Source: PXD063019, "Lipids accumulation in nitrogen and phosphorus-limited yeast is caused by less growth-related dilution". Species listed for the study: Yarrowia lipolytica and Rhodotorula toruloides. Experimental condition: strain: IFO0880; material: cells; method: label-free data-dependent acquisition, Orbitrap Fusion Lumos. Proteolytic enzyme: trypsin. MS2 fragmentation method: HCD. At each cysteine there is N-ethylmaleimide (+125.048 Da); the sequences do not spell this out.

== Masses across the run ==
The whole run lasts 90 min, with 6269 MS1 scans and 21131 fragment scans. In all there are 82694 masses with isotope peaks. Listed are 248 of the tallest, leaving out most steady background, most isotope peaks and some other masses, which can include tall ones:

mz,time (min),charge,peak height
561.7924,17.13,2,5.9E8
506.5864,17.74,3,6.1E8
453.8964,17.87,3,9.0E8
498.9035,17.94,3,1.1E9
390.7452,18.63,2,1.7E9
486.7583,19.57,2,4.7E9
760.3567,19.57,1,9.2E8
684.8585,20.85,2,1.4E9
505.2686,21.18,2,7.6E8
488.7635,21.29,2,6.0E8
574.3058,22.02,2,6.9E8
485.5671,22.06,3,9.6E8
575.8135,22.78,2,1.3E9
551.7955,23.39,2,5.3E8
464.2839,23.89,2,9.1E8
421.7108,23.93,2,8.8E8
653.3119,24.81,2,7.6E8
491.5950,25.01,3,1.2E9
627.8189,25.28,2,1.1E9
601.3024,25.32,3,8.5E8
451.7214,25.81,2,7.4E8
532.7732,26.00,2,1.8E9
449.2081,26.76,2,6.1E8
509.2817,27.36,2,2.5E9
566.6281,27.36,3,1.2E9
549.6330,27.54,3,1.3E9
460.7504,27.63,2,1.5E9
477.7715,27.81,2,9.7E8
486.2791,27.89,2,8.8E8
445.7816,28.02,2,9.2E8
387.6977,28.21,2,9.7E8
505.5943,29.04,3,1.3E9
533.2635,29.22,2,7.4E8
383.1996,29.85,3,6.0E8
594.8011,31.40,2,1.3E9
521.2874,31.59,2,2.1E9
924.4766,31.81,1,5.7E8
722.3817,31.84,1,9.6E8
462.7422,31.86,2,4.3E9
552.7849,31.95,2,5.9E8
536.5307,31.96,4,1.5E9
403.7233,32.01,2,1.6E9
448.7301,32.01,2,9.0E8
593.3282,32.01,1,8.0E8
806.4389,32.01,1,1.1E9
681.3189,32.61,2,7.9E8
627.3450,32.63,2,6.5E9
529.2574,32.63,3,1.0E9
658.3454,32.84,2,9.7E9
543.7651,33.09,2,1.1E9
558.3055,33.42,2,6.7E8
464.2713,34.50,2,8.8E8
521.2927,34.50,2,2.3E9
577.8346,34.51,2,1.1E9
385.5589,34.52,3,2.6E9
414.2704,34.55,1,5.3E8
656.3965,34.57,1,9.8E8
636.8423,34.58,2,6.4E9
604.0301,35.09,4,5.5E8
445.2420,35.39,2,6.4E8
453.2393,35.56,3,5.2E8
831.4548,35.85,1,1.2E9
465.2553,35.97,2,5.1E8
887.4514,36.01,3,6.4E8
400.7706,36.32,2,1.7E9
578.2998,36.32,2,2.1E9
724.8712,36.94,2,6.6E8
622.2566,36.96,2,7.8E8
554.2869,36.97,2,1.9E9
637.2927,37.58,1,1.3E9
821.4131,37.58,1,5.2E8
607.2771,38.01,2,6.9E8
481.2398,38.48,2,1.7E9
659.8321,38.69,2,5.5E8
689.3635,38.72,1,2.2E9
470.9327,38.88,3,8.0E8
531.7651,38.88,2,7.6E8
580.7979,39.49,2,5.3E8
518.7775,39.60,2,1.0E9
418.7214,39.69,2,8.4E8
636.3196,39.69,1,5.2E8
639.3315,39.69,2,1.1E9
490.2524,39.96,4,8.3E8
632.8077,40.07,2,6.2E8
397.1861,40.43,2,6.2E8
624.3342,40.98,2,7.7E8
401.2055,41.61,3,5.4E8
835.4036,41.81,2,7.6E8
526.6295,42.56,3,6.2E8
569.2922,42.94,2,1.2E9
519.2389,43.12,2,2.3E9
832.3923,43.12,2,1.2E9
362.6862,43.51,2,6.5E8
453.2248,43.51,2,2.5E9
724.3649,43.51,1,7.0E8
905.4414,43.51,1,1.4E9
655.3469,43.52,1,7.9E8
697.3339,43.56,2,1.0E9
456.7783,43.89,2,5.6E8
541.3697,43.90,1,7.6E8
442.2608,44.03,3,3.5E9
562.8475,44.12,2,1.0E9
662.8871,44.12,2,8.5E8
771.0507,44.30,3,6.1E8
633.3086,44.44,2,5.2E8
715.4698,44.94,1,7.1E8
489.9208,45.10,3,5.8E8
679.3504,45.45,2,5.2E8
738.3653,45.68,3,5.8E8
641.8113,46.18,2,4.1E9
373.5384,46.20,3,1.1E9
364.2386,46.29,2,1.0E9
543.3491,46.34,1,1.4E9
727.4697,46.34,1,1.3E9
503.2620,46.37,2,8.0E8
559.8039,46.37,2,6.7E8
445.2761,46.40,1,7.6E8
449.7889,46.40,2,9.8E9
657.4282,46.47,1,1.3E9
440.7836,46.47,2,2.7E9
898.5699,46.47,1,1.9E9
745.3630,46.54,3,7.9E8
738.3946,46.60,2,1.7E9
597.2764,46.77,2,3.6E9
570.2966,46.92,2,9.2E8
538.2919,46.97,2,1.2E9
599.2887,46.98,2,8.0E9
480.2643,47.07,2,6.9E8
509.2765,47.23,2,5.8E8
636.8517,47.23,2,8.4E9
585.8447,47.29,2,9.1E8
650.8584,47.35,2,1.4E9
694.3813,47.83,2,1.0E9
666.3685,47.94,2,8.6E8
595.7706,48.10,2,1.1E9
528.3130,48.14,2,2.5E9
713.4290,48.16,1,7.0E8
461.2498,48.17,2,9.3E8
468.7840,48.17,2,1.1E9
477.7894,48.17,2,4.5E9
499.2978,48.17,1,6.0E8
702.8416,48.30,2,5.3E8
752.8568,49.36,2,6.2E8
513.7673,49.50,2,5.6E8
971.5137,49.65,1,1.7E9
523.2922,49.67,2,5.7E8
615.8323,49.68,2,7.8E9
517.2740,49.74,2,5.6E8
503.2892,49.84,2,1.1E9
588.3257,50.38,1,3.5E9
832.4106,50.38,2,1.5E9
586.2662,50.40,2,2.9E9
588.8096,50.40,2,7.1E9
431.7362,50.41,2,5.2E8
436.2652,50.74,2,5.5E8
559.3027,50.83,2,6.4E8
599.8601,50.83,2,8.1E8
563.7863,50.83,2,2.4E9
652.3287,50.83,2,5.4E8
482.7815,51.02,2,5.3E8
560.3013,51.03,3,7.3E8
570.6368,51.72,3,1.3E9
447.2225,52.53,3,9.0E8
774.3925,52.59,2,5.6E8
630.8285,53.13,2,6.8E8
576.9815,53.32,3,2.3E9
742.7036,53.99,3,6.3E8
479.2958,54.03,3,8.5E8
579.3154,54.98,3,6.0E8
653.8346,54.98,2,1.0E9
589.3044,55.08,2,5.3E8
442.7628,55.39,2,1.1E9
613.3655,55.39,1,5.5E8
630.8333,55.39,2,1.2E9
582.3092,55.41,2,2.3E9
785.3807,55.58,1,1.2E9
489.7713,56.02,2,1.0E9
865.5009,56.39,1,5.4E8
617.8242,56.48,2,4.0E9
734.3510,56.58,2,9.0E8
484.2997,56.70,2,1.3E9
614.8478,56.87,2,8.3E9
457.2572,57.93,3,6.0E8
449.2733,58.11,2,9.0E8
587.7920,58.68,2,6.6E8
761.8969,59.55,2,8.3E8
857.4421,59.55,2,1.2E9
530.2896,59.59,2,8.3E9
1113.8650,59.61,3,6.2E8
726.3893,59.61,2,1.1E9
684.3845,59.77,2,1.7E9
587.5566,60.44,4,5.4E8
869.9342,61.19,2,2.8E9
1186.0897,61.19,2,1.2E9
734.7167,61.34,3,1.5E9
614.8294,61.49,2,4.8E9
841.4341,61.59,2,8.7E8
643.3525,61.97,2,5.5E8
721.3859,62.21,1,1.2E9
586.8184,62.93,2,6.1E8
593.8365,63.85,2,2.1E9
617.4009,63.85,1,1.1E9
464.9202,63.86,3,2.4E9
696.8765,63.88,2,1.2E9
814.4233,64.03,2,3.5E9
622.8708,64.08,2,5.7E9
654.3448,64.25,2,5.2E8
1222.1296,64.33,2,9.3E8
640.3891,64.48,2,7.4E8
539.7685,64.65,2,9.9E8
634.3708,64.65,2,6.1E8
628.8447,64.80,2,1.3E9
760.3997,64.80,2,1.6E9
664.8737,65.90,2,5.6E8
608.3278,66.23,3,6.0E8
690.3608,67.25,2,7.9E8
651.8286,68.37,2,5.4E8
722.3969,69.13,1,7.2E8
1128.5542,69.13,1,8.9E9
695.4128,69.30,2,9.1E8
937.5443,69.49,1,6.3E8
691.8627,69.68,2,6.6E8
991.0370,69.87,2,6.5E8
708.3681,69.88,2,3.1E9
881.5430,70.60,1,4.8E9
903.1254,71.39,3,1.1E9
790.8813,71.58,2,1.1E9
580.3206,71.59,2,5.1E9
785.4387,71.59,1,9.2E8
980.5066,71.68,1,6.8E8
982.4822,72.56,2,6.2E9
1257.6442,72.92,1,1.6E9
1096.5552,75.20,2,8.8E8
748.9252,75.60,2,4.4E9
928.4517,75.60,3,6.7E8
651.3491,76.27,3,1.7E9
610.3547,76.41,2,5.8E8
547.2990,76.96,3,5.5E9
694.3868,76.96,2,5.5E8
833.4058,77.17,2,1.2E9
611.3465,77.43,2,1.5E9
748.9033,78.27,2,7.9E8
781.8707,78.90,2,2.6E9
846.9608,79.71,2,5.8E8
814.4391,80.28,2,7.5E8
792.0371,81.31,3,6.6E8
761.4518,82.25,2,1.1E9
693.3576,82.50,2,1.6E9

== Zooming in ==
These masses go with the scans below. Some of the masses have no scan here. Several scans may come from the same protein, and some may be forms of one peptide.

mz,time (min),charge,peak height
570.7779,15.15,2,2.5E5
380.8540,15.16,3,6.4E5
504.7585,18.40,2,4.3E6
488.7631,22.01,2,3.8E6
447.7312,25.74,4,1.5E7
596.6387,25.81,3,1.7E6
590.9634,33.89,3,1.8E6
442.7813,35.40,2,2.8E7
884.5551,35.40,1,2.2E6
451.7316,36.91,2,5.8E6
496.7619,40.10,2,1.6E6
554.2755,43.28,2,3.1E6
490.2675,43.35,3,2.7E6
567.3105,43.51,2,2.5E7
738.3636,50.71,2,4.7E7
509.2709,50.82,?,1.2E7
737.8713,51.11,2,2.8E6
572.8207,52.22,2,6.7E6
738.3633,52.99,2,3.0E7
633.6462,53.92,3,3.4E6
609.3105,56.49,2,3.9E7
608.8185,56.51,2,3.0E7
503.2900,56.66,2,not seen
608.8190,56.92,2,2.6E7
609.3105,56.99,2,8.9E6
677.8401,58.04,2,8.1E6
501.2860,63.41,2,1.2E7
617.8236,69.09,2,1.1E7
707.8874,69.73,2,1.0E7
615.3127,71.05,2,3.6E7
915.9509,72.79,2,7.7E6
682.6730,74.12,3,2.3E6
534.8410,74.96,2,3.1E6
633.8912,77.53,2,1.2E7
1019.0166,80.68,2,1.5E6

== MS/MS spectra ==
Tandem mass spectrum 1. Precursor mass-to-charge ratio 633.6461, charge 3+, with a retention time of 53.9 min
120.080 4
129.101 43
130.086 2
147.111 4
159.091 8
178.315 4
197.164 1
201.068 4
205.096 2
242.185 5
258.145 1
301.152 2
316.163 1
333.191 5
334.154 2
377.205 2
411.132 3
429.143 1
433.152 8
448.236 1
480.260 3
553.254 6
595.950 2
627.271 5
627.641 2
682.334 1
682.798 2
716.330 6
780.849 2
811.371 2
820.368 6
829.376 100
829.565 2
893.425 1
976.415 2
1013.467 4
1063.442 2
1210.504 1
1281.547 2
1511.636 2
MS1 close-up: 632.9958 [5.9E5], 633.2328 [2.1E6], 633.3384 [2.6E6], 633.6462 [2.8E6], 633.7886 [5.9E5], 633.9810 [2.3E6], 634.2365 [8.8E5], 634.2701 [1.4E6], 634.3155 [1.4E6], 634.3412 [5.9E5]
Peptide matches:
1) LKPEERDW(+15.99)FSFATEK | fair, 70%
Source protein: 5-methyltetrahydropteroyltriglutamate--homocysteine S-methyltransferase (AAT19DRAFT_9825, A0A2T0A131), if the peptide is right
Annotated peaks: y1 = 147.111, y3 = 377.205, y4 = 448.236, y6 = 682.334, y11++ = 716.330, y12++ = 780.849, y13++ = 829.376, y13+++ = 553.254, y14++ = 893.425, y14+++ = 595.950, b2 = 242.185, y1-H2O = 129.101, y1-NH3 = 130.086, y2-H2O = 258.145, y8-H2O = 1013.467, y13-H2O++ = 820.368, precursor-H2O+++ = 627.641, int. PEERD = 627.271, imm F = 120.080, imm W = 159.091

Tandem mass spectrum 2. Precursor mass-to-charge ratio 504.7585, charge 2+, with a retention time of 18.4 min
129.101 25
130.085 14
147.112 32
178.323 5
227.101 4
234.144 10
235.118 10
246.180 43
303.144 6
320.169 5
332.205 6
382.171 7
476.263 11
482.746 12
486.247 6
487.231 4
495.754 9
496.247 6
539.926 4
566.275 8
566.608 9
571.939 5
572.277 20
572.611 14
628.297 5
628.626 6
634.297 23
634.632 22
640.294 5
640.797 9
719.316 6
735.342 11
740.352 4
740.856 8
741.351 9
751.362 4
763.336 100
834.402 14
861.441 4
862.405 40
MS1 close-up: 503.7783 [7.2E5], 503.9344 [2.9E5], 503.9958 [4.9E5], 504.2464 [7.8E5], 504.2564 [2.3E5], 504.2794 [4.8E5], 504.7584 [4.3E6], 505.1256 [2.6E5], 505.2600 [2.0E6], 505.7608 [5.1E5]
Peptide matches:
1) TRGW(+31.99)TEVK | good, 85%
Source protein: 5-methyltetrahydropteroyltriglutamate--homocysteine S-methyltransferase (AAT19DRAFT_9825, A0A2T0A131)
Annotated peaks: y1 = 147.112, y2 = 246.180, y4 = 476.263, y6 = 751.362, b5 = 634.297, b6 = 763.336, b6++ = 382.171, b7 = 862.405, y1-H2O = 129.101, y1-NH3 = 130.085, a6 = 735.342, precursor-H2O++ = 495.754, precursor-NH3++ = 496.247

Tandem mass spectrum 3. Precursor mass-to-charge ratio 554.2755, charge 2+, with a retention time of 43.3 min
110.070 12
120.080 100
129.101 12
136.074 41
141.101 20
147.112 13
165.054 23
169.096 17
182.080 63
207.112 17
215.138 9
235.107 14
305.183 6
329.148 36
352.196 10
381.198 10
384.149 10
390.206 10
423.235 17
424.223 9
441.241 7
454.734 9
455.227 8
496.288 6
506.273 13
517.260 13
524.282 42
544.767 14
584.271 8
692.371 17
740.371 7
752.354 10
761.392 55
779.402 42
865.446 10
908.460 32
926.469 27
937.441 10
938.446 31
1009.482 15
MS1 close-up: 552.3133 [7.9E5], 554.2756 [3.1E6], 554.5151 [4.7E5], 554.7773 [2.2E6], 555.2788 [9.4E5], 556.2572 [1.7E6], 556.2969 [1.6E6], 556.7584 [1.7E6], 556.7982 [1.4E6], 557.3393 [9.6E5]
Peptide matches:
1) ITHATPASFY | firm, 99%
Source protein: Alkaline phosphatase (RHTO0S_06e10066g, A0A061B392)
Annotated peaks: y1 = 182.080, y2 = 329.148, y5 = 584.271, b2 = 215.138, b3 = 352.196, b4 = 423.235, b5 = 524.282, b7 = 692.371, b8 = 779.402, b8++ = 390.206, b9 = 926.469, b5-H2O = 506.273, b8-H2O = 761.392, b8-H2O++ = 381.198, b9-H2O = 908.460, b9-H2O++ = 454.734, a5 = 496.288, int. PA-CO = 141.101, int. PA = 169.096, int. SF-CO = 207.112, int. SF = 235.107, imm H = 110.070, imm F = 120.080, imm Y = 136.074

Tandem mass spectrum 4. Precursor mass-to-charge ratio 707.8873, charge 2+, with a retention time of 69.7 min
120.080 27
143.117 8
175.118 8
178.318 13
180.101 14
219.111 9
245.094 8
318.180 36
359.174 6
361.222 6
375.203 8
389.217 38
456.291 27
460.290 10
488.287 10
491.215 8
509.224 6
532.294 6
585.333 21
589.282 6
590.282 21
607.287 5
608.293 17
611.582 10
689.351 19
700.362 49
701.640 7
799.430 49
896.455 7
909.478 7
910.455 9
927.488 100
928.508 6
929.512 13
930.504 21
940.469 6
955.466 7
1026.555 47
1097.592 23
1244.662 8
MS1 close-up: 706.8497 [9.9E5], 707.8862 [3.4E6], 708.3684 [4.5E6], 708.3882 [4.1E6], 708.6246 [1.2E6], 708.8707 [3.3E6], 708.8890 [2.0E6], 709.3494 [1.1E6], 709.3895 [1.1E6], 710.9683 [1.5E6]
Peptide matches:
1) GIFAVQVDEPAIR | firm, 99%
Source protein: 5-methyltetrahydropteroyltriglutamate--homocysteine S-methyltransferase (AAT19DRAFT_9825, A0A2T0A131)
Annotated peaks: y1 = 175.118, y4 = 456.291, y5 = 585.333, y6 = 700.362, y7 = 799.430, y8 = 927.488, y9 = 1026.555, y10 = 1097.592, y11 = 1244.662, b3 = 318.180, b4 = 389.217, b5 = 488.287, y8-H2O = 909.478, y8-NH3 = 910.455, a2 = 143.117, a4 = 361.222, a5 = 460.290, int. FA = 219.111, imm F = 120.080

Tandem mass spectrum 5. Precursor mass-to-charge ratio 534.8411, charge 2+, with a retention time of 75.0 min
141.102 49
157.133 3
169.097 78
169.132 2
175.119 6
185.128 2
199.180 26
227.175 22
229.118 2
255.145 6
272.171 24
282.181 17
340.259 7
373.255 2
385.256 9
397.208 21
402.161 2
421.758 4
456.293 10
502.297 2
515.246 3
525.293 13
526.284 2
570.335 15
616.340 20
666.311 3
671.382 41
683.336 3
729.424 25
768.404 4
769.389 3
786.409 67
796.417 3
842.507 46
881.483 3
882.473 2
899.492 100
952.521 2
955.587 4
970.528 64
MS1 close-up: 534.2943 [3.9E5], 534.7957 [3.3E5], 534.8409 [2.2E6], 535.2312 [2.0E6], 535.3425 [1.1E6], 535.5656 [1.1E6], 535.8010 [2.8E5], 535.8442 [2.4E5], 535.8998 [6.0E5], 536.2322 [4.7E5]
Peptide matches:
1) LLLLNEVVR | firm, 98%
Source protein: BY PROTMAP: gi|647400045|emb|CDR45150.1| RHTO0S10e05556g1_1 [Rhodosporidium toruloides] (FGENESH: predicted gene_6.174, A0A0K3CJP9)
Annotated peaks: y1 = 175.119, y3 = 373.255, y4 = 502.297, y5 = 616.340, y6 = 729.424, y7 = 842.507, y7++ = 421.758, y8 = 955.587, b2 = 227.175, b3 = 340.259, a2 = 199.180

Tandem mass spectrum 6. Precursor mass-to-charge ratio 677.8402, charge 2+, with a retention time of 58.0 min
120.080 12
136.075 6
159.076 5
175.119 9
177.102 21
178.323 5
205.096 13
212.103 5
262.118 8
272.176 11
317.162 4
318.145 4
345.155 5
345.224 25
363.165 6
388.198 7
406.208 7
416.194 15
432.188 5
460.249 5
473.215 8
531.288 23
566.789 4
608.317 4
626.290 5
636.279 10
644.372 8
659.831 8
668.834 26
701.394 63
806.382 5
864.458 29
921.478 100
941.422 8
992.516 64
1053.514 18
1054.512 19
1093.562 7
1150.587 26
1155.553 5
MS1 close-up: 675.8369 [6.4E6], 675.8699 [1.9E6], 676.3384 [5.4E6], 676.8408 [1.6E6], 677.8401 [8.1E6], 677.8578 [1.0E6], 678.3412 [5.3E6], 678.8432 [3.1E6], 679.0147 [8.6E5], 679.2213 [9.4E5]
Peptide matches:
1) GFGTAGYGIADGIR | firm, 99%
Source protein: Malic enzyme (FGENESH: predicted gene_5.140, A0A0K3CAF6)
Annotated peaks: y1 = 175.119, y3 = 345.224, y4 = 460.249, y5 = 531.288, y6 = 644.372, y7 = 701.394, y8 = 864.458, y9 = 921.478, y10 = 992.516, y11 = 1093.562, y12 = 1150.587, b2 = 205.096, b3 = 262.118, b4 = 363.165, y12-H2O++ = 566.789, b4-H2O = 345.155, b5-H2O = 416.194, b6-H2O = 473.215, b7-H2O = 636.279, b9-H2O = 806.382, a2 = 177.102, precursor-H2O++ = 668.834, int. GT = 159.076, imm F = 120.080, imm Y = 136.075

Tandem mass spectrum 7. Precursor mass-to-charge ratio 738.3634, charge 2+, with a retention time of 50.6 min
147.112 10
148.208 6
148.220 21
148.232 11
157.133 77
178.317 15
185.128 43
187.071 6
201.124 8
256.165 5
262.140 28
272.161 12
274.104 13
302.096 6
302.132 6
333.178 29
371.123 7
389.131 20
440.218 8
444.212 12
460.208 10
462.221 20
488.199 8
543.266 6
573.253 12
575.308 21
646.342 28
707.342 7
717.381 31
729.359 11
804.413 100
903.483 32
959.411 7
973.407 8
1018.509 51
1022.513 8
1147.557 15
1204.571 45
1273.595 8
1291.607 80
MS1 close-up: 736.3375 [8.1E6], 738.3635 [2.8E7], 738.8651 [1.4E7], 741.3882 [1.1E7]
Peptide matches:
1) ALSGEDVSAALEAN(+0.98)K | firm, 99%
Source protein: 5-methyltetrahydropteroyltriglutamate--homocysteine S-methyltransferase (AAT19DRAFT_9825, A0A2T0A131)
Annotated peaks: y1 = 147.112, y2 = 262.140, y3 = 333.178, y4 = 462.221, y5 = 575.308, y6 = 646.342, y7 = 717.381, y8 = 804.413, y9 = 903.483, y10 = 1018.509, y11 = 1147.557, y12 = 1204.571, y13 = 1291.607, b2 = 185.128, b3 = 272.161, b6 = 573.253, y4-H2O = 444.212, y13-H2O = 1273.595, b5-H2O = 440.218, a2 = 157.133, precursor-H2O++ = 729.359, int. GE = 187.071, int. LS = 201.124, int. AAL = 256.165, int. SGE = 274.104, int. SGED = 389.131

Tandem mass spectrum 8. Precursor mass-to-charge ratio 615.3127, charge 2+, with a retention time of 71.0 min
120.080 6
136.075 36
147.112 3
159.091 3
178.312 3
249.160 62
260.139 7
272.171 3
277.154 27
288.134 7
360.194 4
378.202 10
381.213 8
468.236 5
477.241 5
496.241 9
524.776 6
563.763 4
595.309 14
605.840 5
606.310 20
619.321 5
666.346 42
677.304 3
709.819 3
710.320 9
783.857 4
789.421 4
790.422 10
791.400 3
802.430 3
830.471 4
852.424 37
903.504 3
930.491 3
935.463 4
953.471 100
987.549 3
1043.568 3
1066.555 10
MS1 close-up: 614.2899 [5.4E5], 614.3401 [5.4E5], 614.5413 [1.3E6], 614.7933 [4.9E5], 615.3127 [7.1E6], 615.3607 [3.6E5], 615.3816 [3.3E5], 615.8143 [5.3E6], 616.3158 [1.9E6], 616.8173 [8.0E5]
Peptide matches:
1) YLTWAVDSFK | firm, 99%
Source protein: 5-methyltetrahydropteroyltriglutamate--homocysteine S-methyltransferase (AAT19DRAFT_9825, A0A2T0A131)
Annotated peaks: y1 = 147.112, y3 = 381.213, y4 = 496.241, y5 = 595.309, y6 = 666.346, y7 = 852.424, y8 = 953.471, y8++ = 477.241, y9 = 1066.555, b2 = 277.154, b3 = 378.202, y8-H2O = 935.463, y8-H2O++ = 468.236, y9-H2O++ = 524.776, b3-H2O = 360.194, a2 = 249.160, precursor-H2O++ = 606.310, int. TW-CO = 260.139, int. TW = 288.134, imm F = 120.080, imm Y = 136.075, imm W = 159.091

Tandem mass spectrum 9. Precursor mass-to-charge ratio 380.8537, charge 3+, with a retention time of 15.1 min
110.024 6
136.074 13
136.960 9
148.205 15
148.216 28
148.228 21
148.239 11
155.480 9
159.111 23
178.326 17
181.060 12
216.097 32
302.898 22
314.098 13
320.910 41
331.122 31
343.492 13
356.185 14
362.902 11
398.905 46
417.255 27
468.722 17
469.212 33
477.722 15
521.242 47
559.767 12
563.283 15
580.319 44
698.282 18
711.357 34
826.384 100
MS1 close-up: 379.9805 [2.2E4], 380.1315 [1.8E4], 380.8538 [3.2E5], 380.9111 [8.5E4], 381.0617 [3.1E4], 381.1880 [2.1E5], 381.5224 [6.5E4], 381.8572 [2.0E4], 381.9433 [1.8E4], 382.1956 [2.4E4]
Peptide matches:
1) VSQDMYNRK | firm, 99%
Source protein: 5-methyltetrahydropteroyltriglutamate--homocysteine S-methyltransferase (AAT19DRAFT_9825, A0A2T0A131)
Annotated peaks: y3 = 417.255, y4 = 580.319, y5 = 711.357, y5++ = 356.185, y6 = 826.384, y7++ = 477.722, y8++ = 521.242, y4-NH3 = 563.283, y7-H2O++ = 468.722, y7-NH3++ = 469.212, a2 = 159.111, int. SQ = 216.097, int. SQD = 331.122, imm Y = 136.074

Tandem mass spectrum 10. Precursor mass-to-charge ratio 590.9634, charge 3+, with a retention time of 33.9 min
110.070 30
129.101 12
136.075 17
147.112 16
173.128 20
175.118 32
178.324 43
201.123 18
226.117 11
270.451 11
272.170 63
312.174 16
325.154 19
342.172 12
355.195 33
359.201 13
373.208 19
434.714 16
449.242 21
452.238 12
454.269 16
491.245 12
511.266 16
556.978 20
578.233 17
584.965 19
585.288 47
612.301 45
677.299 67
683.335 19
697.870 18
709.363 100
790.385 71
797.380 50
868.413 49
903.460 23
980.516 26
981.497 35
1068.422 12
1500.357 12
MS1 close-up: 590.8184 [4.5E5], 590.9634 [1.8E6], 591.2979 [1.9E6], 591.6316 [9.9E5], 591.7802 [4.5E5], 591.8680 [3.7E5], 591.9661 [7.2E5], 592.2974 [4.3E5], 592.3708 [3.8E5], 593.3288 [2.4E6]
Peptide matches:
1) (-17.03)-QQHSNVLLANAYHHR | firm, 99%
Source protein: BY PROTMAP: gi|472581997|gb|EMS19705.1| protein of cation efflux protein family, iron transporter [Rhodosporidium toruloides NP11] gi|647395046|emb|CDR36282.1| RHTO0S01e18228g1_1 [Rhodosporidium to... (FGENESH: predicted gene_1.823, A0A0K3C8L3)
Annotated peaks: y1 = 175.118, y2 = 312.174, y3 = 449.242, y4 = 612.301, y5 = 683.335, y5++ = 342.172, y6 = 797.380, y7 = 868.413, y7++ = 434.714, y8 = 981.497, y8++ = 491.245, y12++ = 697.870, y13+++ = 511.266, b5 = 578.233, b6 = 677.299, b7 = 790.385, b8 = 903.460, b8++ = 452.238, precursor-H2O+++ = 584.965, precursor-NH3+++ = 585.288, imm H = 110.070, imm Y = 136.075

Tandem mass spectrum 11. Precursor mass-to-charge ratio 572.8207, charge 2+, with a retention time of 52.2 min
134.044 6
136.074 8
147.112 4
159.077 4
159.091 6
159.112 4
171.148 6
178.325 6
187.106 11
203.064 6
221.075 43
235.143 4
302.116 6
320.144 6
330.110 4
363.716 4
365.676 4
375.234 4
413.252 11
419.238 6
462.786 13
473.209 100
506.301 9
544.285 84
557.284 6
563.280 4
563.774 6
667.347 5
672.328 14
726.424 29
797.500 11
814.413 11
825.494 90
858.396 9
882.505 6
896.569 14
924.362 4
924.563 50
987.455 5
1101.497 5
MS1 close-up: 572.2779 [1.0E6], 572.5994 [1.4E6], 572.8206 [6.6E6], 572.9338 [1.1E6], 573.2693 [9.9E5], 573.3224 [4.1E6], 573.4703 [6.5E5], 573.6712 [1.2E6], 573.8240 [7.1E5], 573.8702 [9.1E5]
Peptide matches:
1) YVRPPIVVSD | firm, 99%
Source protein: 5-methyltetrahydropteroyltriglutamate--homocysteine S-methyltransferase (AAT19DRAFT_9825, A0A2T0A131)
Annotated peaks: y1 = 134.044, y2 = 221.075, y3 = 320.144, y8 = 882.505, b3 = 419.238, b6 = 726.424, b6++ = 363.716, b7 = 825.494, b7++ = 413.252, b8 = 924.563, b8++ = 462.786, b9++ = 506.301, y2-H2O = 203.064, a2 = 235.143, a7 = 797.500, a8 = 896.569, int. VS-CO = 159.112, int. VS = 187.106, imm Y = 136.074

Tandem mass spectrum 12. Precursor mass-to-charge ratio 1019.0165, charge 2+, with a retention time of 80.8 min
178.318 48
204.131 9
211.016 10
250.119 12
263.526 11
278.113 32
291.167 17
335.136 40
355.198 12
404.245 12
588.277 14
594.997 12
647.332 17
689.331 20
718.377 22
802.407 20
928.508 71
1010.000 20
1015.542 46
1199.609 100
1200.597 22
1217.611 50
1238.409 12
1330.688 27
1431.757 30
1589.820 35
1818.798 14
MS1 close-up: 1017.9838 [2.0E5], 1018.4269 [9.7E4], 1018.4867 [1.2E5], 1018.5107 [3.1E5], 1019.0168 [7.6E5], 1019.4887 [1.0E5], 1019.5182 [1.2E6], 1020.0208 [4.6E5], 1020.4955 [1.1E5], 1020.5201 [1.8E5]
Peptide matches:
1) NYGLGTTIW(+15.99)SPLAGGELSGK | good, 90%
Source protein: BY PROTMAP: gi|342320513|gb|EGU12453.1| Voltage-gated potassium channel beta-2 subunit [Rhodotorula glutinis ATCC 204091] (FGENESH: predicted gene_7.172, A0A0K3CL50)
Annotated peaks: y2 = 204.131, y3 = 291.167, y4 = 404.245, y7 = 647.332, y8 = 718.377, y10 = 928.508, y11 = 1015.542, y12 = 1217.611, y13 = 1330.688, y14 = 1431.757, y16 = 1589.820, b2 = 278.113, b3 = 335.136, y12-H2O = 1199.609, y12-NH3 = 1200.597, b6-H2O = 588.277, b7-H2O = 689.331, b8-H2O = 802.407, a2 = 250.119, precursor-H2O++ = 1010.000

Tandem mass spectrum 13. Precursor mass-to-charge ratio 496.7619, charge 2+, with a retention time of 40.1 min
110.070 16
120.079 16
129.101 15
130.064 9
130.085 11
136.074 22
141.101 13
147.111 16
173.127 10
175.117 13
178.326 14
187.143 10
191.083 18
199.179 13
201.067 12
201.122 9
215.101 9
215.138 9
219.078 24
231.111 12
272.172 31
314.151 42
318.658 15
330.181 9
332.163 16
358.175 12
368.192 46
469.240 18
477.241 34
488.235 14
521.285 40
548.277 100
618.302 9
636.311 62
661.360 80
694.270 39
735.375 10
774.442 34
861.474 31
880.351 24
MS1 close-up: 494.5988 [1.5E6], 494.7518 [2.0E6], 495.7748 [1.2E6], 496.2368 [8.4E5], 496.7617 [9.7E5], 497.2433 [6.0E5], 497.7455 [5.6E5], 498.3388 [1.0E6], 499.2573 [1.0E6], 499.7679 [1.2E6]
Peptide matches:
1) MSILATNSR | good, 95%
Source protein: Uncharacterized protein (AAT19DRAFT_14152, A0A2T0AAU1)
Annotated peaks: y1 = 175.117, y4 = 477.241, y5 = 548.277, y6 = 661.360, y7 = 774.442, y8 = 861.474, b2 = 219.078, b3 = 332.163, b2-H2O = 201.067, b3-H2O = 314.151, a2 = 191.083, int. SI-CO = 173.127, int. SI = 201.122

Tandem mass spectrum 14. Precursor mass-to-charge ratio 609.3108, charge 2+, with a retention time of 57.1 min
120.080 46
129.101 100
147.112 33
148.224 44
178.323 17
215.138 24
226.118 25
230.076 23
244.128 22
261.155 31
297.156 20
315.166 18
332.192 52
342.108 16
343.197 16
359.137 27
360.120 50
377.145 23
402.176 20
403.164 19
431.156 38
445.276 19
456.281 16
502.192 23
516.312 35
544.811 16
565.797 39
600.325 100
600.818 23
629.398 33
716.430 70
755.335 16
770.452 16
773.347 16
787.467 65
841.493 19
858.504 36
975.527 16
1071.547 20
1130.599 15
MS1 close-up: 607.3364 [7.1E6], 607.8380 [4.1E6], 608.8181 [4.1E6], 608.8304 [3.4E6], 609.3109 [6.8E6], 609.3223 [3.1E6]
Peptide matches: no reliable match

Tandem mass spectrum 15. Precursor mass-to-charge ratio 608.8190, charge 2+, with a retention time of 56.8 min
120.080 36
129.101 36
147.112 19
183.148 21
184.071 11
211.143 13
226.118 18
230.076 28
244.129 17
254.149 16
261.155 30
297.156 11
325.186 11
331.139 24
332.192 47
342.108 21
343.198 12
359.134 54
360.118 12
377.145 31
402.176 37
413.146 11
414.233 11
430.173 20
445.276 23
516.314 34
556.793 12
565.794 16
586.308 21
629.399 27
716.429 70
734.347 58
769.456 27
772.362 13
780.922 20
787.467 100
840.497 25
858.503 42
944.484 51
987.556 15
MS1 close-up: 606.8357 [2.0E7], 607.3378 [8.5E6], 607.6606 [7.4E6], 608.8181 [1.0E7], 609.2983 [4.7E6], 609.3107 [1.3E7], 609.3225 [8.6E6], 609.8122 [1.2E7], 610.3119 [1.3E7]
Peptide matches: unknown

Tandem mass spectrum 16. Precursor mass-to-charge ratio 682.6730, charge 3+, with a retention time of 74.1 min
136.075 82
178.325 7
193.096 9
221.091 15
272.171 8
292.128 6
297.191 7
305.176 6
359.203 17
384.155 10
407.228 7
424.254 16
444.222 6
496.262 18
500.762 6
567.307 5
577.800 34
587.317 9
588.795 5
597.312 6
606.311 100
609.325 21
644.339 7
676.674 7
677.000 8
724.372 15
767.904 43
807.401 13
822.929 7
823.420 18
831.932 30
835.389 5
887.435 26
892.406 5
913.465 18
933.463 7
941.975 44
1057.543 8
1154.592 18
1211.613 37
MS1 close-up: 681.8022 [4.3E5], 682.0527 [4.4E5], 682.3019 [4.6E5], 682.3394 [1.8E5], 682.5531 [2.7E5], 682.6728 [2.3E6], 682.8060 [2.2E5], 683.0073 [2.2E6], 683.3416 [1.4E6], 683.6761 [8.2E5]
Peptide matches:
1) YGYQN(-17.03)LIGPGLYDIHSPR | fair, 70%
Source protein: 5-methyltetrahydropteroyltriglutamate--homocysteine S-methyltransferase (AAT19DRAFT_9825, A0A2T0A131), if the peptide is right
Annotated peaks: y2 = 272.171, y3 = 359.203, y4 = 496.262, y5++ = 305.176, y6 = 724.372, y7 = 887.435, y7++ = 444.222, y8++ = 500.762, y9 = 1057.543, y10 = 1154.592, y10++ = 577.800, y11 = 1211.613, y11++ = 606.311, y14++ = 767.904, y15++ = 831.932, y16++ = 913.465, y17++ = 941.975, b2 = 221.091, b3 = 384.155, b7 = 835.389, y15-H2O++ = 822.929, y15-NH3++ = 823.420, y17-NH3++ = 933.463, a2 = 193.096, a7 = 807.401, precursor-H2O+++ = 676.674, precursor-NH3+++ = 677.000, int. YQ = 292.128, imm Y = 136.075

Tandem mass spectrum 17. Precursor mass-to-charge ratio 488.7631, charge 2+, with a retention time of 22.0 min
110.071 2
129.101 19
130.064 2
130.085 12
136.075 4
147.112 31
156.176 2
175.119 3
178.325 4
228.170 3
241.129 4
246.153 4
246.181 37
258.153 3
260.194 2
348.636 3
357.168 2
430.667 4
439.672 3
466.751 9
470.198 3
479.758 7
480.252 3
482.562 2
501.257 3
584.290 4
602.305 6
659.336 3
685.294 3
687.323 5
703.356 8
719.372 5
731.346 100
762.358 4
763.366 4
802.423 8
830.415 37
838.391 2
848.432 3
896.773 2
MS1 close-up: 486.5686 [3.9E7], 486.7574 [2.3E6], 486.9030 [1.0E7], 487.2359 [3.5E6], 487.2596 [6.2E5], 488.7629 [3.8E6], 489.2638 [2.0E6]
Compared with scan 2, this peptide measures about 31.99 Da lighter. The peaks in common include scan 2's y1 and y2. Moved by the same mass: that scan's b5 to 602.305, b6 to 731.346, b7 to 830.415, y6 to 719.372.
Peptide matches:
1) TRGWTEVK | good, 95%
Source protein: 5-methyltetrahydropteroyltriglutamate--homocysteine S-methyltransferase (AAT19DRAFT_9825, A0A2T0A131)
Annotated peaks: y1 = 147.112, y2 = 246.181, y6 = 719.372, b2 = 258.153, b4 = 501.257, b5 = 602.305, b6 = 731.346, b7 = 830.415, y1-H2O = 129.101, y1-NH3 = 130.085, y2-H2O = 228.170, b2-NH3 = 241.129, b5-H2O = 584.290, b6-H2O++ = 357.168, a6 = 703.356, a7 = 802.423, precursor-H2O++ = 479.758, precursor-NH3++ = 480.252

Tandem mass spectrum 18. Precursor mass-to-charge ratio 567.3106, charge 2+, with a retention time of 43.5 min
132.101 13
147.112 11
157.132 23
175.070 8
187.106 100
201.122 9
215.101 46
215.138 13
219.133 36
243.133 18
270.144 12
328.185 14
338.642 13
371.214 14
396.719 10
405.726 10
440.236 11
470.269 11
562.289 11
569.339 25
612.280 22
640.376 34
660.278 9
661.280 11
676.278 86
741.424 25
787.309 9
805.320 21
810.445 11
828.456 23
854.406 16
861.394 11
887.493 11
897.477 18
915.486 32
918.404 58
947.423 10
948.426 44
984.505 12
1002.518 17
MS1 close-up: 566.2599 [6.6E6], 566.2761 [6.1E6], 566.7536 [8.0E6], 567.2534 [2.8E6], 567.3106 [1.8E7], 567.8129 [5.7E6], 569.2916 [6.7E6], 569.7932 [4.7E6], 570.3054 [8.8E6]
Peptide matches:
1) DRVVVATSSSL | firm, 99%
Source protein: 5-methyltetrahydropteroyltriglutamate--homocysteine S-methyltransferase (AAT19DRAFT_9825, A0A2T0A131)
Annotated peaks: y1 = 132.101, y2 = 219.133, b4 = 470.269, b5 = 569.339, b6 = 640.376, b7 = 741.424, b7++ = 371.214, b8 = 828.456, b9 = 915.486, b10 = 1002.518, y2-H2O = 201.122, b8-H2O = 810.445, b8-H2O++ = 405.726, b9-H2O = 897.477, b10-H2O = 984.505, a9 = 887.493

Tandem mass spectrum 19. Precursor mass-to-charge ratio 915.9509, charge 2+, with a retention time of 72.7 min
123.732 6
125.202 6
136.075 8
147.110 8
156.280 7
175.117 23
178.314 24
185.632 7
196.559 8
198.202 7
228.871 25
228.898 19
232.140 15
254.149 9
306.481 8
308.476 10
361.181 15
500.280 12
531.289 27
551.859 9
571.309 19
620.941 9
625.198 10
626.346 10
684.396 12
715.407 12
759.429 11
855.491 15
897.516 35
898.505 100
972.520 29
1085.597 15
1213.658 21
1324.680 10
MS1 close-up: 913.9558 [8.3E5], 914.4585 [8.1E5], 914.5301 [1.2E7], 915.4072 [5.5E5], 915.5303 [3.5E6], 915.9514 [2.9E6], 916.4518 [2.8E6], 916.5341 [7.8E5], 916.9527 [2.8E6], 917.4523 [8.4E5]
Peptide matches:
1) EWSSQQIQEAIGIADR | good, 90%
Source protein: BY PROTMAP: gi|342320513|gb|EGU12453.1| Voltage-gated potassium channel beta-2 subunit [Rhodotorula glutinis ATCC 204091] (FGENESH: predicted gene_7.172, A0A0K3CL50)
Annotated peaks: y1 = 175.117, y3 = 361.181, y5 = 531.289, y7 = 715.407, y9 = 972.520, y10 = 1085.597, y11 = 1213.658, y12-NH3 = 1324.680

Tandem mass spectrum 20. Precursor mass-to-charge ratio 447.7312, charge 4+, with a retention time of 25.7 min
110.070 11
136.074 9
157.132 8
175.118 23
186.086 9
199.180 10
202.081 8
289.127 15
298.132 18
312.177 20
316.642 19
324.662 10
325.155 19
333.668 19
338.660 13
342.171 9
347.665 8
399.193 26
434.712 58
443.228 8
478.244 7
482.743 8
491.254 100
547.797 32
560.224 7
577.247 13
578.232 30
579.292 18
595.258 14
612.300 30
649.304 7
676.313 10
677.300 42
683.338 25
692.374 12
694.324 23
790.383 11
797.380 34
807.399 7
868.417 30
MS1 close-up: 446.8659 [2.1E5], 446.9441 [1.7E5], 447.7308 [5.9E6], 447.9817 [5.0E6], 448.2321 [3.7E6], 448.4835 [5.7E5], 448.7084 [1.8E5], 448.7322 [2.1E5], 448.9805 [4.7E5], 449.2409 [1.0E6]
Compared with scan 10, this peptide measures about 17.03 Da heavier. Shared peaks include scan 10's y2, y4, y5, y5++, y6, y7, y7++ and y8++. Shifted by that mass: that scan's b5 to 595.258, b6 to 694.324, b7 to 807.399.
Peptide matches:
1) QQHSNVLLANAYHHR | firm, 99%
Source protein: BY PROTMAP: gi|472581997|gb|EMS19705.1| protein of cation efflux protein family, iron transporter [Rhodosporidium toruloides NP11] gi|647395046|emb|CDR36282.1| RHTO0S01e18228g1_1 [Rhodosporidium to... (FGENESH: predicted gene_1.823, A0A0K3C8L3)
Annotated peaks: y1 = 175.118, y2 = 312.177, y4 = 612.300, y5 = 683.338, y5++ = 342.171, y6 = 797.380, y6++ = 399.193, y7 = 868.417, y7++ = 434.712, y8++ = 491.254, y9++ = 547.797, b5 = 595.258, b5++ = 298.132, b6 = 694.324, b6++ = 347.665, b7 = 807.399, y8-NH3++ = 482.743, b5-H2O = 577.247, b5-NH3 = 578.232, b5-H2O++ = 289.127, b6-H2O = 676.313, b6-NH3 = 677.300, b6-H2O++ = 338.660, b7-NH3 = 790.383, precursor-H2O++++ = 443.228, int. AN = 186.086, int. SN = 202.081, imm H = 110.070, imm Y = 136.074

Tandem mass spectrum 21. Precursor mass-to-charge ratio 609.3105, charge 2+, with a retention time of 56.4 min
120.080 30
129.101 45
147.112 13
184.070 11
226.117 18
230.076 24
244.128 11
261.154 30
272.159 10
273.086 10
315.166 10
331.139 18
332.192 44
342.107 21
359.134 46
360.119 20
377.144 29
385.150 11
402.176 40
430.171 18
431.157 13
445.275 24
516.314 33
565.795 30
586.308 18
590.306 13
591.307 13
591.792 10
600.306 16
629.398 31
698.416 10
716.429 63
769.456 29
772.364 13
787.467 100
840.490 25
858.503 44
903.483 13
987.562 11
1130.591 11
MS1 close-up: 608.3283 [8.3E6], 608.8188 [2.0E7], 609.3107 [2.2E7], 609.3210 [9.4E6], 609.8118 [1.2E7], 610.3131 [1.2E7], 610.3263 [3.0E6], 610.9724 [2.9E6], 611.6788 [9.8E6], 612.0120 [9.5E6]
Peptide matches:
1) N(-17.03)DFAASLAIANK | tentative, 60%
Source protein: 5-methyltetrahydropteroyltriglutamate--homocysteine S-methyltransferase (AAT19DRAFT_9825, A0A2T0A131), if the peptide is right
Annotated peaks: y1 = 147.112, y2 = 261.154, y3 = 332.192, y4 = 445.275, y5 = 516.314, y6 = 629.398, y7 = 716.429, y8 = 787.467, y9 = 858.503, b3 = 360.119, b4 = 431.157, y1-H2O = 129.101, y2-NH3 = 244.128, y3-NH3 = 315.166, y7-H2O = 698.416, y8-H2O = 769.456, y9-H2O = 840.490, y10-H2O = 987.562, b3-H2O = 342.107, precursor-H2O++ = 600.306, int. ASL = 272.159, imm F = 120.080

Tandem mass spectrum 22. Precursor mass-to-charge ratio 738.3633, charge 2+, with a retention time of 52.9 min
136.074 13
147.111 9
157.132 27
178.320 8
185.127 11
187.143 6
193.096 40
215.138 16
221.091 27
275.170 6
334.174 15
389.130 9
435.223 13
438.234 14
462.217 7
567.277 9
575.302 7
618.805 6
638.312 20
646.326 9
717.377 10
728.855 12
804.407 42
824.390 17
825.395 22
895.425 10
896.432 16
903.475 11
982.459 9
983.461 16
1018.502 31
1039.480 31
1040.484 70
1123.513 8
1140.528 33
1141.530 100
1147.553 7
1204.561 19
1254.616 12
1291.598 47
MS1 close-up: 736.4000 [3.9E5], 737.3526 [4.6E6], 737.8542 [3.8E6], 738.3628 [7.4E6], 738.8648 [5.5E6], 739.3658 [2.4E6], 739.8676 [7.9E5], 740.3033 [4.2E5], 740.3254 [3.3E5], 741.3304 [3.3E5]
The same precursor as scan 7, but 2 min later. Recurring here: that scan's y5, y7, y8, y9, y10, y11, y12 and y13.
Peptide matches:
1) ALSGEDVSAALEAN(+0.98)K | good, 95%
Source protein: 5-methyltetrahydropteroyltriglutamate--homocysteine S-methyltransferase (AAT19DRAFT_9825, A0A2T0A131)
Annotated peaks: y1 = 147.111, y4 = 462.217, y5 = 575.302, y7 = 717.377, y8 = 804.407, y9 = 903.475, y10 = 1018.502, y11 = 1147.553, y12 = 1204.561, y13 = 1291.598, b2 = 185.127, a2 = 157.132, int. SGED = 389.130

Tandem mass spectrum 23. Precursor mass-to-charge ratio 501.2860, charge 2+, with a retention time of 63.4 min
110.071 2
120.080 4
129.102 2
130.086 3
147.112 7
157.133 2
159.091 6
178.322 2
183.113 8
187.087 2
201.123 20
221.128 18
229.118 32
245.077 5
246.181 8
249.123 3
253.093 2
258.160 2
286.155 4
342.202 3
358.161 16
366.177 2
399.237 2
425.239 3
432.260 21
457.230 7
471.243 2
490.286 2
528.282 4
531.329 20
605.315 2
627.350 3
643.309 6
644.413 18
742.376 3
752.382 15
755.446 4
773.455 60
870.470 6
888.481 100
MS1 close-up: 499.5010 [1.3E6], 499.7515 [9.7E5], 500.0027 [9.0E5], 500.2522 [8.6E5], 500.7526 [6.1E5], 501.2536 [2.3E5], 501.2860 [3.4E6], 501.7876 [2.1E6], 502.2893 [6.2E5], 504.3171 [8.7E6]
Peptide matches:
1) IDELVWVK | firm, 99%
Source protein: mRNA m(6)A methyltransferase (AAT19DRAFT_12773, A0A2T0ACM2)
Annotated peaks: y1 = 147.112, y2 = 246.181, y3 = 432.260, y4 = 531.329, y5 = 644.413, y6 = 773.455, y7 = 888.481, b2 = 229.118, b3 = 358.161, b4 = 471.243, y1-H2O = 129.102, y1-NH3 = 130.086, y6-H2O = 755.446, y7-H2O = 870.470, a2 = 201.123, int. DE = 245.077, int. VW-CO = 258.160, int. VW = 286.155, int. ELV = 342.202, int. LVW = 399.237, int. DELV = 457.230, int. ELVW = 528.282, imm W = 159.091

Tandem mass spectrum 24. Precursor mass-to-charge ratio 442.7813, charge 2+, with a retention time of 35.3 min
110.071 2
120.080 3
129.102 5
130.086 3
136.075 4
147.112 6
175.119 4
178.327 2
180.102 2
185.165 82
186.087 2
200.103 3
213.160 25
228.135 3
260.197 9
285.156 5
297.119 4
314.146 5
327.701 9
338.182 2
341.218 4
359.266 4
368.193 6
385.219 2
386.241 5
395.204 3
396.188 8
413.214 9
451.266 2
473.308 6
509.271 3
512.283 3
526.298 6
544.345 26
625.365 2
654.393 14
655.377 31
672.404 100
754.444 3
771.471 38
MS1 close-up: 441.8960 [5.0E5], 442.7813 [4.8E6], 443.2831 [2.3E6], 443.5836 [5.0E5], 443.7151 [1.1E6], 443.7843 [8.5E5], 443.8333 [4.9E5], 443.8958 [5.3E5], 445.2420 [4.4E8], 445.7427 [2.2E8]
Peptide matches:
1) IVQANVLK | firm, 99%
Source protein: Etoposide-induced protein 2.4 (EI24)-domain containing protein (FGENESH: predicted gene_7.241, A0A0K3CHN2)
Annotated peaks: y1 = 147.112, y2 = 260.197, y3 = 359.266, y4 = 473.308, y5 = 544.345, y6 = 672.404, y7 = 771.471, y7++ = 386.241, b2 = 213.160, b3 = 341.218, b5 = 526.298, b6 = 625.365, y1-H2O = 129.102, y1-NH3 = 130.086, y6-NH3 = 655.377, y7-NH3 = 754.444, b5-NH3 = 509.271, a2 = 185.165, int. AN = 186.087, int. QA = 200.103, int. VQ = 228.135, int. ANV = 285.156, int. QAN = 314.146, int. VQAN = 413.214

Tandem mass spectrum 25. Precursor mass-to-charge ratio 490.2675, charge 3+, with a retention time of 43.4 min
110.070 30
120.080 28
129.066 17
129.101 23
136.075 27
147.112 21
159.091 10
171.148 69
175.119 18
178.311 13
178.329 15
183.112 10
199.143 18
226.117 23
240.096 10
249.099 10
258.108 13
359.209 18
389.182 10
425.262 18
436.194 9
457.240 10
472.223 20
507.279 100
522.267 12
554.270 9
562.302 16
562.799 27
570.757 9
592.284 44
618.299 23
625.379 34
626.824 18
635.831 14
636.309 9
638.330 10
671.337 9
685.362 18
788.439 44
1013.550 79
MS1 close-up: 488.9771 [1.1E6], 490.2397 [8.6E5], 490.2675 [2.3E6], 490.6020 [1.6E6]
Peptide matches:
1) VVEQPQYSILHR | firm, 99%
Source protein: BY PROTMAP: gi|342320513|gb|EGU12453.1| Voltage-gated potassium channel beta-2 subunit [Rhodotorula glutinis ATCC 204091] (FGENESH: predicted gene_7.172, A0A0K3CL50)
Annotated peaks: y1 = 175.119, y3 = 425.262, y5 = 625.379, y6 = 788.439, y8 = 1013.550, y8++ = 507.279, y10++ = 635.831, y11++ = 685.362, b2 = 199.143, y9-H2O++ = 562.302, y9-NH3++ = 562.799, y10-H2O++ = 626.824, a2 = 171.148, int. QP = 226.117, int. EQ-H2O = 240.096, int. EQ = 258.108, int. PQY = 389.182, imm H = 110.070, imm Y = 136.075

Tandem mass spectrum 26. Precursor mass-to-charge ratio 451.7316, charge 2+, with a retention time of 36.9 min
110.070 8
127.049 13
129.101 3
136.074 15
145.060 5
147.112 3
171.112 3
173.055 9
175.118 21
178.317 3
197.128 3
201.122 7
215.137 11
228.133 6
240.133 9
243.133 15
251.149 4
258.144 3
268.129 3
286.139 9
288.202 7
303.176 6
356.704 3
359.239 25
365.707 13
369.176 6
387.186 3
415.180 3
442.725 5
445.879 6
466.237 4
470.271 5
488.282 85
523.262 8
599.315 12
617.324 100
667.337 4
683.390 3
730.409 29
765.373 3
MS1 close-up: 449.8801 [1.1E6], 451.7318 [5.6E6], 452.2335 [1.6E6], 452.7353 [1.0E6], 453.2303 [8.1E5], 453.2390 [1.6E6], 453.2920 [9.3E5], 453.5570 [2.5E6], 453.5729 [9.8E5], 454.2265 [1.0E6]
Peptide matches:
1) GDLEEAIR | firm, 99%
Source protein: Uncharacterized protein (AAT19DRAFT_14152, A0A2T0AAU1)
Annotated peaks: y1 = 175.118, y2 = 288.202, y3 = 359.239, y4 = 488.282, y5 = 617.324, y6 = 730.409, y6++ = 365.707, b2 = 173.055, b3 = 286.139, b4 = 415.180, y4-H2O = 470.271, y5-H2O = 599.315, y6-H2O++ = 356.704, b3-H2O = 268.129, a2 = 145.060, a3 = 258.144, a4 = 387.186, precursor-H2O++ = 442.725, int. LE-CO = 215.137, int. LE = 243.133

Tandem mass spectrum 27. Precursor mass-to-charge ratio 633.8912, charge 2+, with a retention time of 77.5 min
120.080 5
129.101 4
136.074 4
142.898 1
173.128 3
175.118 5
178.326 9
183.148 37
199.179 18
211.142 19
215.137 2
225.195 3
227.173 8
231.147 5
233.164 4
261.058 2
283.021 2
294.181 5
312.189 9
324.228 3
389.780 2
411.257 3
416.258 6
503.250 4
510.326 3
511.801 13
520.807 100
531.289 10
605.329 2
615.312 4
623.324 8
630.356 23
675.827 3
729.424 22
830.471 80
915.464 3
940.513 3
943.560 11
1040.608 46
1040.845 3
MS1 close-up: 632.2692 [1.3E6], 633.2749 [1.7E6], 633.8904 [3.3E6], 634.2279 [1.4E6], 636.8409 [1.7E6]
Peptide matches:
1) LLPITVVDQIR | firm, 99%
Source protein: RNA polymerase II transcription factor B subunit 2 (Rt10032_c20g6361, A0A511KS52)
Annotated peaks: y1 = 175.118, y3 = 416.258, y4 = 531.289, y5 = 630.356, y6 = 729.424, y7 = 830.471, y8 = 943.560, y9 = 1040.608, y9++ = 520.807, b2 = 227.173, b3 = 324.228, y9-H2O++ = 511.801, a2 = 199.179, int. LP-CO = 183.148, int. LP = 211.142, int. IT = 215.137, int. PIT-H2O = 294.181, int. PIT = 312.189, int. PITV = 411.257, int. PITVV = 510.326

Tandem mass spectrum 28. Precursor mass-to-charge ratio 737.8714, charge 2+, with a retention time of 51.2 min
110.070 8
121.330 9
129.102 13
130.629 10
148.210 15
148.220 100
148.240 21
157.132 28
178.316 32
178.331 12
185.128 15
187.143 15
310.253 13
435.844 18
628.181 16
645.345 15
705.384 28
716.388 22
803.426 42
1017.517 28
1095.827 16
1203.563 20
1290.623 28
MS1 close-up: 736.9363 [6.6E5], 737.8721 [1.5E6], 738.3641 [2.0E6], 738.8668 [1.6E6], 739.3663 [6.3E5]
Against scan 22, the neutral mass is about 0.98 Da lighter. Shared peaks include scan 22's b2. Moved by the same mass: scan 22's y7 to 716.388, y8 to 803.426, y10 to 1017.517, y12 to 1203.563, y13 to 1290.623.
Peptide matches:
1) ALSGEDVSAALEANK | good, 90%
Source protein: 5-methyltetrahydropteroyltriglutamate--homocysteine S-methyltransferase (AAT19DRAFT_9825, A0A2T0A131)
Annotated peaks: y6 = 645.345, y7 = 716.388, y8 = 803.426, y10 = 1017.517, y12 = 1203.563, y13 = 1290.623, b2 = 185.128, y1-H2O = 129.102, a2 = 157.132

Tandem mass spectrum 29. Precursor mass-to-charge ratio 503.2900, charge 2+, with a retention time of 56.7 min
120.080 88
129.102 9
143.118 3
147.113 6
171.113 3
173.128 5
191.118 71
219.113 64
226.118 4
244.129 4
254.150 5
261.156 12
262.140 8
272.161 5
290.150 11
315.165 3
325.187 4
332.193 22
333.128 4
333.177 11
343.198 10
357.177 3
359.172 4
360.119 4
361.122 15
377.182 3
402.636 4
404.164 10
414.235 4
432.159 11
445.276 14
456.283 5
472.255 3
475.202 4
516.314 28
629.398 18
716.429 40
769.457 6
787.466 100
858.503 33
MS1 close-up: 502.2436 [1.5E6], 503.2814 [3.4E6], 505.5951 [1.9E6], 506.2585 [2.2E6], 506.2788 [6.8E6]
Peptide matches:
1) FAASLAIANK | firm, 99%
Source protein: 5-methyltetrahydropteroyltriglutamate--homocysteine S-methyltransferase (AAT19DRAFT_9825, A0A2T0A131)
Annotated peaks: y1 = 147.113, y2 = 261.156, y3 = 332.193, y4 = 445.276, y5 = 516.314, y6 = 629.398, y7 = 716.429, y8 = 787.466, y9 = 858.503, b2 = 219.113, b3 = 290.150, b4 = 377.182, y1-H2O = 129.102, y2-NH3 = 244.129, y3-NH3 = 315.165, y8-H2O = 769.457, b4-H2O = 359.172, b5-H2O = 472.255, a2 = 191.118, int. ASL-H2O = 254.150, int. ASL = 272.161, int. AASL = 343.198, imm F = 120.080

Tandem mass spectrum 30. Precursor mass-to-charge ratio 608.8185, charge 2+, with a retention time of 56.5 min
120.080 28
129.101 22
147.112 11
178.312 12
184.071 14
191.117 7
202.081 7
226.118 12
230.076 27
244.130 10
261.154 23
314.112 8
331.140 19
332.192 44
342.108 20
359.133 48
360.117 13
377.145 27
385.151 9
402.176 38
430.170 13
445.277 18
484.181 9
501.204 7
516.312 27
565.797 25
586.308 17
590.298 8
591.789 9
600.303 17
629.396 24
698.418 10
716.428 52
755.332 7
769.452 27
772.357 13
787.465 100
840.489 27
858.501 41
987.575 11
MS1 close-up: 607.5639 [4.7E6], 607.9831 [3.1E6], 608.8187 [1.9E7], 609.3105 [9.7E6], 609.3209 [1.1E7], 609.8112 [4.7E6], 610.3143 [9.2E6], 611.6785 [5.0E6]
Peptide matches: unidentified

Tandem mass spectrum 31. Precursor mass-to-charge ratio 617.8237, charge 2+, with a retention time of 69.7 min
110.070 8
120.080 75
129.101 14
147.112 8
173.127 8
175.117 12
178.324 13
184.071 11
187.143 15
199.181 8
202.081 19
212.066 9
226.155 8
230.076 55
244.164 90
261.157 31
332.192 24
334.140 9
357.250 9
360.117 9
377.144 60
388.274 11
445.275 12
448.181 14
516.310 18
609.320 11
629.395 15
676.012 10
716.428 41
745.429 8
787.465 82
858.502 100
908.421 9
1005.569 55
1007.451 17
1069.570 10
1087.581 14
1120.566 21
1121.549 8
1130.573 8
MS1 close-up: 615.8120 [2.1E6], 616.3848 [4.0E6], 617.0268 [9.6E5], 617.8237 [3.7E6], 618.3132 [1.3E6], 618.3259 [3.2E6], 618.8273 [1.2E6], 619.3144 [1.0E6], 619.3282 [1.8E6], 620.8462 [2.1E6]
Compared with scan 29, the neutral mass is about 229.07 Da heavier. The peaks in common include scan 29's y2, y3, y4, y5, y6, y7, y8 and y9. Shifted by that mass: that scan's b2 to 448.181 (b4 here).
Peptide matches:
1) NDFAASLAIANK | firm, 99%
Source protein: 5-methyltetrahydropteroyltriglutamate--homocysteine S-methyltransferase (AAT19DRAFT_9825, A0A2T0A131)
Annotated peaks: y1 = 147.112, y2 = 261.157, y3 = 332.192, y4 = 445.275, y5 = 516.310, y6 = 629.395, y7 = 716.428, y8 = 787.465, y9 = 858.502, y10 = 1005.569, b2 = 230.076, b3 = 377.144, b4 = 448.181, y1-H2O = 129.101, b2-H2O = 212.066, b3-NH3 = 360.117, a2 = 202.081, int. DFA = 334.140, imm F = 120.080

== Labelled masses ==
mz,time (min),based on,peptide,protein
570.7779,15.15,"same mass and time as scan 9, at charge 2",VSQDMYNRK,5-methyltetrahydropteroyltriglutamate--homocysteine S-methyltransferase (A0A2T0A131)
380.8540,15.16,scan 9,VSQDMYNRK,5-methyltetrahydropteroyltriglutamate--homocysteine S-methyltransferase (A0A2T0A131)
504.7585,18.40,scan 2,TRGW(+31.99)TEVK,5-methyltetrahydropteroyltriglutamate--homocysteine S-methyltransferase (A0A2T0A131)
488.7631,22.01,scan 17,TRGWTEVK,5-methyltetrahydropteroyltriglutamate--homocysteine S-methyltransferase (A0A2T0A131)
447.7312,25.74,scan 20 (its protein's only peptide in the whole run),QQHSNVLLANAYHHR,"BY PROTMAP: gi|472581997|gb|EMS19705.1| protein of cation efflux protein family, iron transporter [Rhodosporidium toruloides NP11] gi|647395046|emb|CDR36282.1| RHTO0S01e18228g1_1 [Rhodosporidium to... (A0A0K3C8L3) (rests on one peptide)"
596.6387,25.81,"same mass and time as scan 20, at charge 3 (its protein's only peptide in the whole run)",QQHSNVLLANAYHHR,"BY PROTMAP: gi|472581997|gb|EMS19705.1| protein of cation efflux protein family, iron transporter [Rhodosporidium toruloides NP11] gi|647395046|emb|CDR36282.1| RHTO0S01e18228g1_1 [Rhodosporidium to... (A0A0K3C8L3) (rests on one peptide)"
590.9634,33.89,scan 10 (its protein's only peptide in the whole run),(-17.03)-QQHSNVLLANAYHHR,"BY PROTMAP: gi|472581997|gb|EMS19705.1| protein of cation efflux protein family, iron transporter [Rhodosporidium toruloides NP11] gi|647395046|emb|CDR36282.1| RHTO0S01e18228g1_1 [Rhodosporidium to... (A0A0K3C8L3) (rests on one peptide)"
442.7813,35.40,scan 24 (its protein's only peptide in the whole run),IVQANVLK,Etoposide-induced protein 2.4 (EI24)-domain containing protein (A0A0K3CHN2) (rests on one peptide)
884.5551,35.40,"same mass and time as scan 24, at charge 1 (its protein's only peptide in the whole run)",IVQANVLK,Etoposide-induced protein 2.4 (EI24)-domain containing protein (A0A0K3CHN2) (rests on one peptide)
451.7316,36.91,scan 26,GDLEEAIR,Uncharacterized protein (A0A2T0AAU1)
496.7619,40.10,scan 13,MSILATNSR,Uncharacterized protein (A0A2T0AAU1)
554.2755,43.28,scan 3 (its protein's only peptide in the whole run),ITHATPASFY,Alkaline phosphatase (A0A061B392) (rests on one peptide)
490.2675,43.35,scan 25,VVEQPQYSILHR,BY PROTMAP: gi|342320513|gb|EGU12453.1| Voltage-gated potassium channel beta-2 subunit [Rhodotorula glutinis ATCC 204091] (A0A0K3CL50)
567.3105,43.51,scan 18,DRVVVATSSSL,5-methyltetrahydropteroyltriglutamate--homocysteine S-methyltransferase (A0A2T0A131)
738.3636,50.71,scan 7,ALSGEDVSAALEAN(+0.98)K,5-methyltetrahydropteroyltriglutamate--homocysteine S-methyltransferase (A0A2T0A131)
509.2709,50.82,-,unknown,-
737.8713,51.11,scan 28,ALSGEDVSAALEANK,5-methyltetrahydropteroyltriglutamate--homocysteine S-methyltransferase (A0A2T0A131)
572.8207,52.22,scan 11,YVRPPIVVSD,5-methyltetrahydropteroyltriglutamate--homocysteine S-methyltransferase (A0A2T0A131)
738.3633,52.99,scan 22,ALSGEDVSAALEAN(+0.98)K,5-methyltetrahydropteroyltriglutamate--homocysteine S-methyltransferase (A0A2T0A131)
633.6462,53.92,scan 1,LKPEERDW(+15.99)FSFATEK (uncertain),"5-methyltetrahydropteroyltriglutamate--homocysteine S-methyltransferase (A0A2T0A131), if the peptide is right"
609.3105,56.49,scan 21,N(-17.03)DFAASLAIANK (uncertain),"5-methyltetrahydropteroyltriglutamate--homocysteine S-methyltransferase (A0A2T0A131), if the peptide is right"
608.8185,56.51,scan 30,unknown,-
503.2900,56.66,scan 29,FAASLAIANK,5-methyltetrahydropteroyltriglutamate--homocysteine S-methyltransferase (A0A2T0A131)
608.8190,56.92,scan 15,unknown,-
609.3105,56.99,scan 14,unknown,-
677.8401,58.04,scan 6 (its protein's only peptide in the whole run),GFGTAGYGIADGIR,Malic enzyme (A0A0K3CAF6) (rests on one peptide)
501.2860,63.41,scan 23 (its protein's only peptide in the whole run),IDELVWVK,mRNA m(6)A methyltransferase (A0A2T0ACM2) (rests on one peptide)
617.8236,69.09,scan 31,NDFAASLAIANK,5-methyltetrahydropteroyltriglutamate--homocysteine S-methyltransferase (A0A2T0A131)
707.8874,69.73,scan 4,GIFAVQVDEPAIR,5-methyltetrahydropteroyltriglutamate--homocysteine S-methyltransferase (A0A2T0A131)
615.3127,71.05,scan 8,YLTWAVDSFK,5-methyltetrahydropteroyltriglutamate--homocysteine S-methyltransferase (A0A2T0A131)
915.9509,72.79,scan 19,EWSSQQIQEAIGIADR,BY PROTMAP: gi|342320513|gb|EGU12453.1| Voltage-gated potassium channel beta-2 subunit [Rhodotorula glutinis ATCC 204091] (A0A0K3CL50)
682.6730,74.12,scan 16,YGYQN(-17.03)LIGPGLYDIHSPR (uncertain),"5-methyltetrahydropteroyltriglutamate--homocysteine S-methyltransferase (A0A2T0A131), if the peptide is right"
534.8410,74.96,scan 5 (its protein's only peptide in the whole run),LLLLNEVVR,BY PROTMAP: gi|647400045|emb|CDR45150.1| RHTO0S10e05556g1_1 [Rhodosporidium toruloides] (A0A0K3CJP9) (rests on one peptide)
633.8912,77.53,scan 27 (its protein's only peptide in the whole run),LLPITVVDQIR,RNA polymerase II transcription factor B subunit 2 (A0A511KS52) (rests on one peptide)
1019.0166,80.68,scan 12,NYGLGTTIW(+15.99)SPLAGGELSGK,BY PROTMAP: gi|342320513|gb|EGU12453.1| Voltage-gated potassium channel beta-2 subunit [Rhodotorula glutinis ATCC 204091] (A0A0K3CL50)

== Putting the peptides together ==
- Scans 2, 4, 7, 8, 9, 11, 17, 18, 22, 28, 29 and 31: 9 peptides of 5-methyltetrahydropteroyltriglutamate--homocysteine S-methyltransferase (AAT19DRAFT_9825, A0A2T0A131). These scans cover residues 306-317, 325-335, 372-386, 410-418, 527-536, 603-615, 628-637 and 742-749 of its 767 residues. Scans 1, 16 and 21 may belong here too.
- Scans 12, 19 and 25: 3 peptides of BY PROTMAP: gi|342320513|gb|EGU12453.1| Voltage-gated potassium channel beta-2 subunit [Rhodotorula glutinis ATCC 204091] (FGENESH: predicted gene_7.172, A0A0K3CL50). These scans cover residues 266-281, 288-299 and 312-331 of its 447 residues.
- Scans 13 and 26: 2 peptides of Uncharacterized protein (AAT19DRAFT_14152, A0A2T0AAU1). These scans cover residues 21-29 and 65-72 of its 192 residues.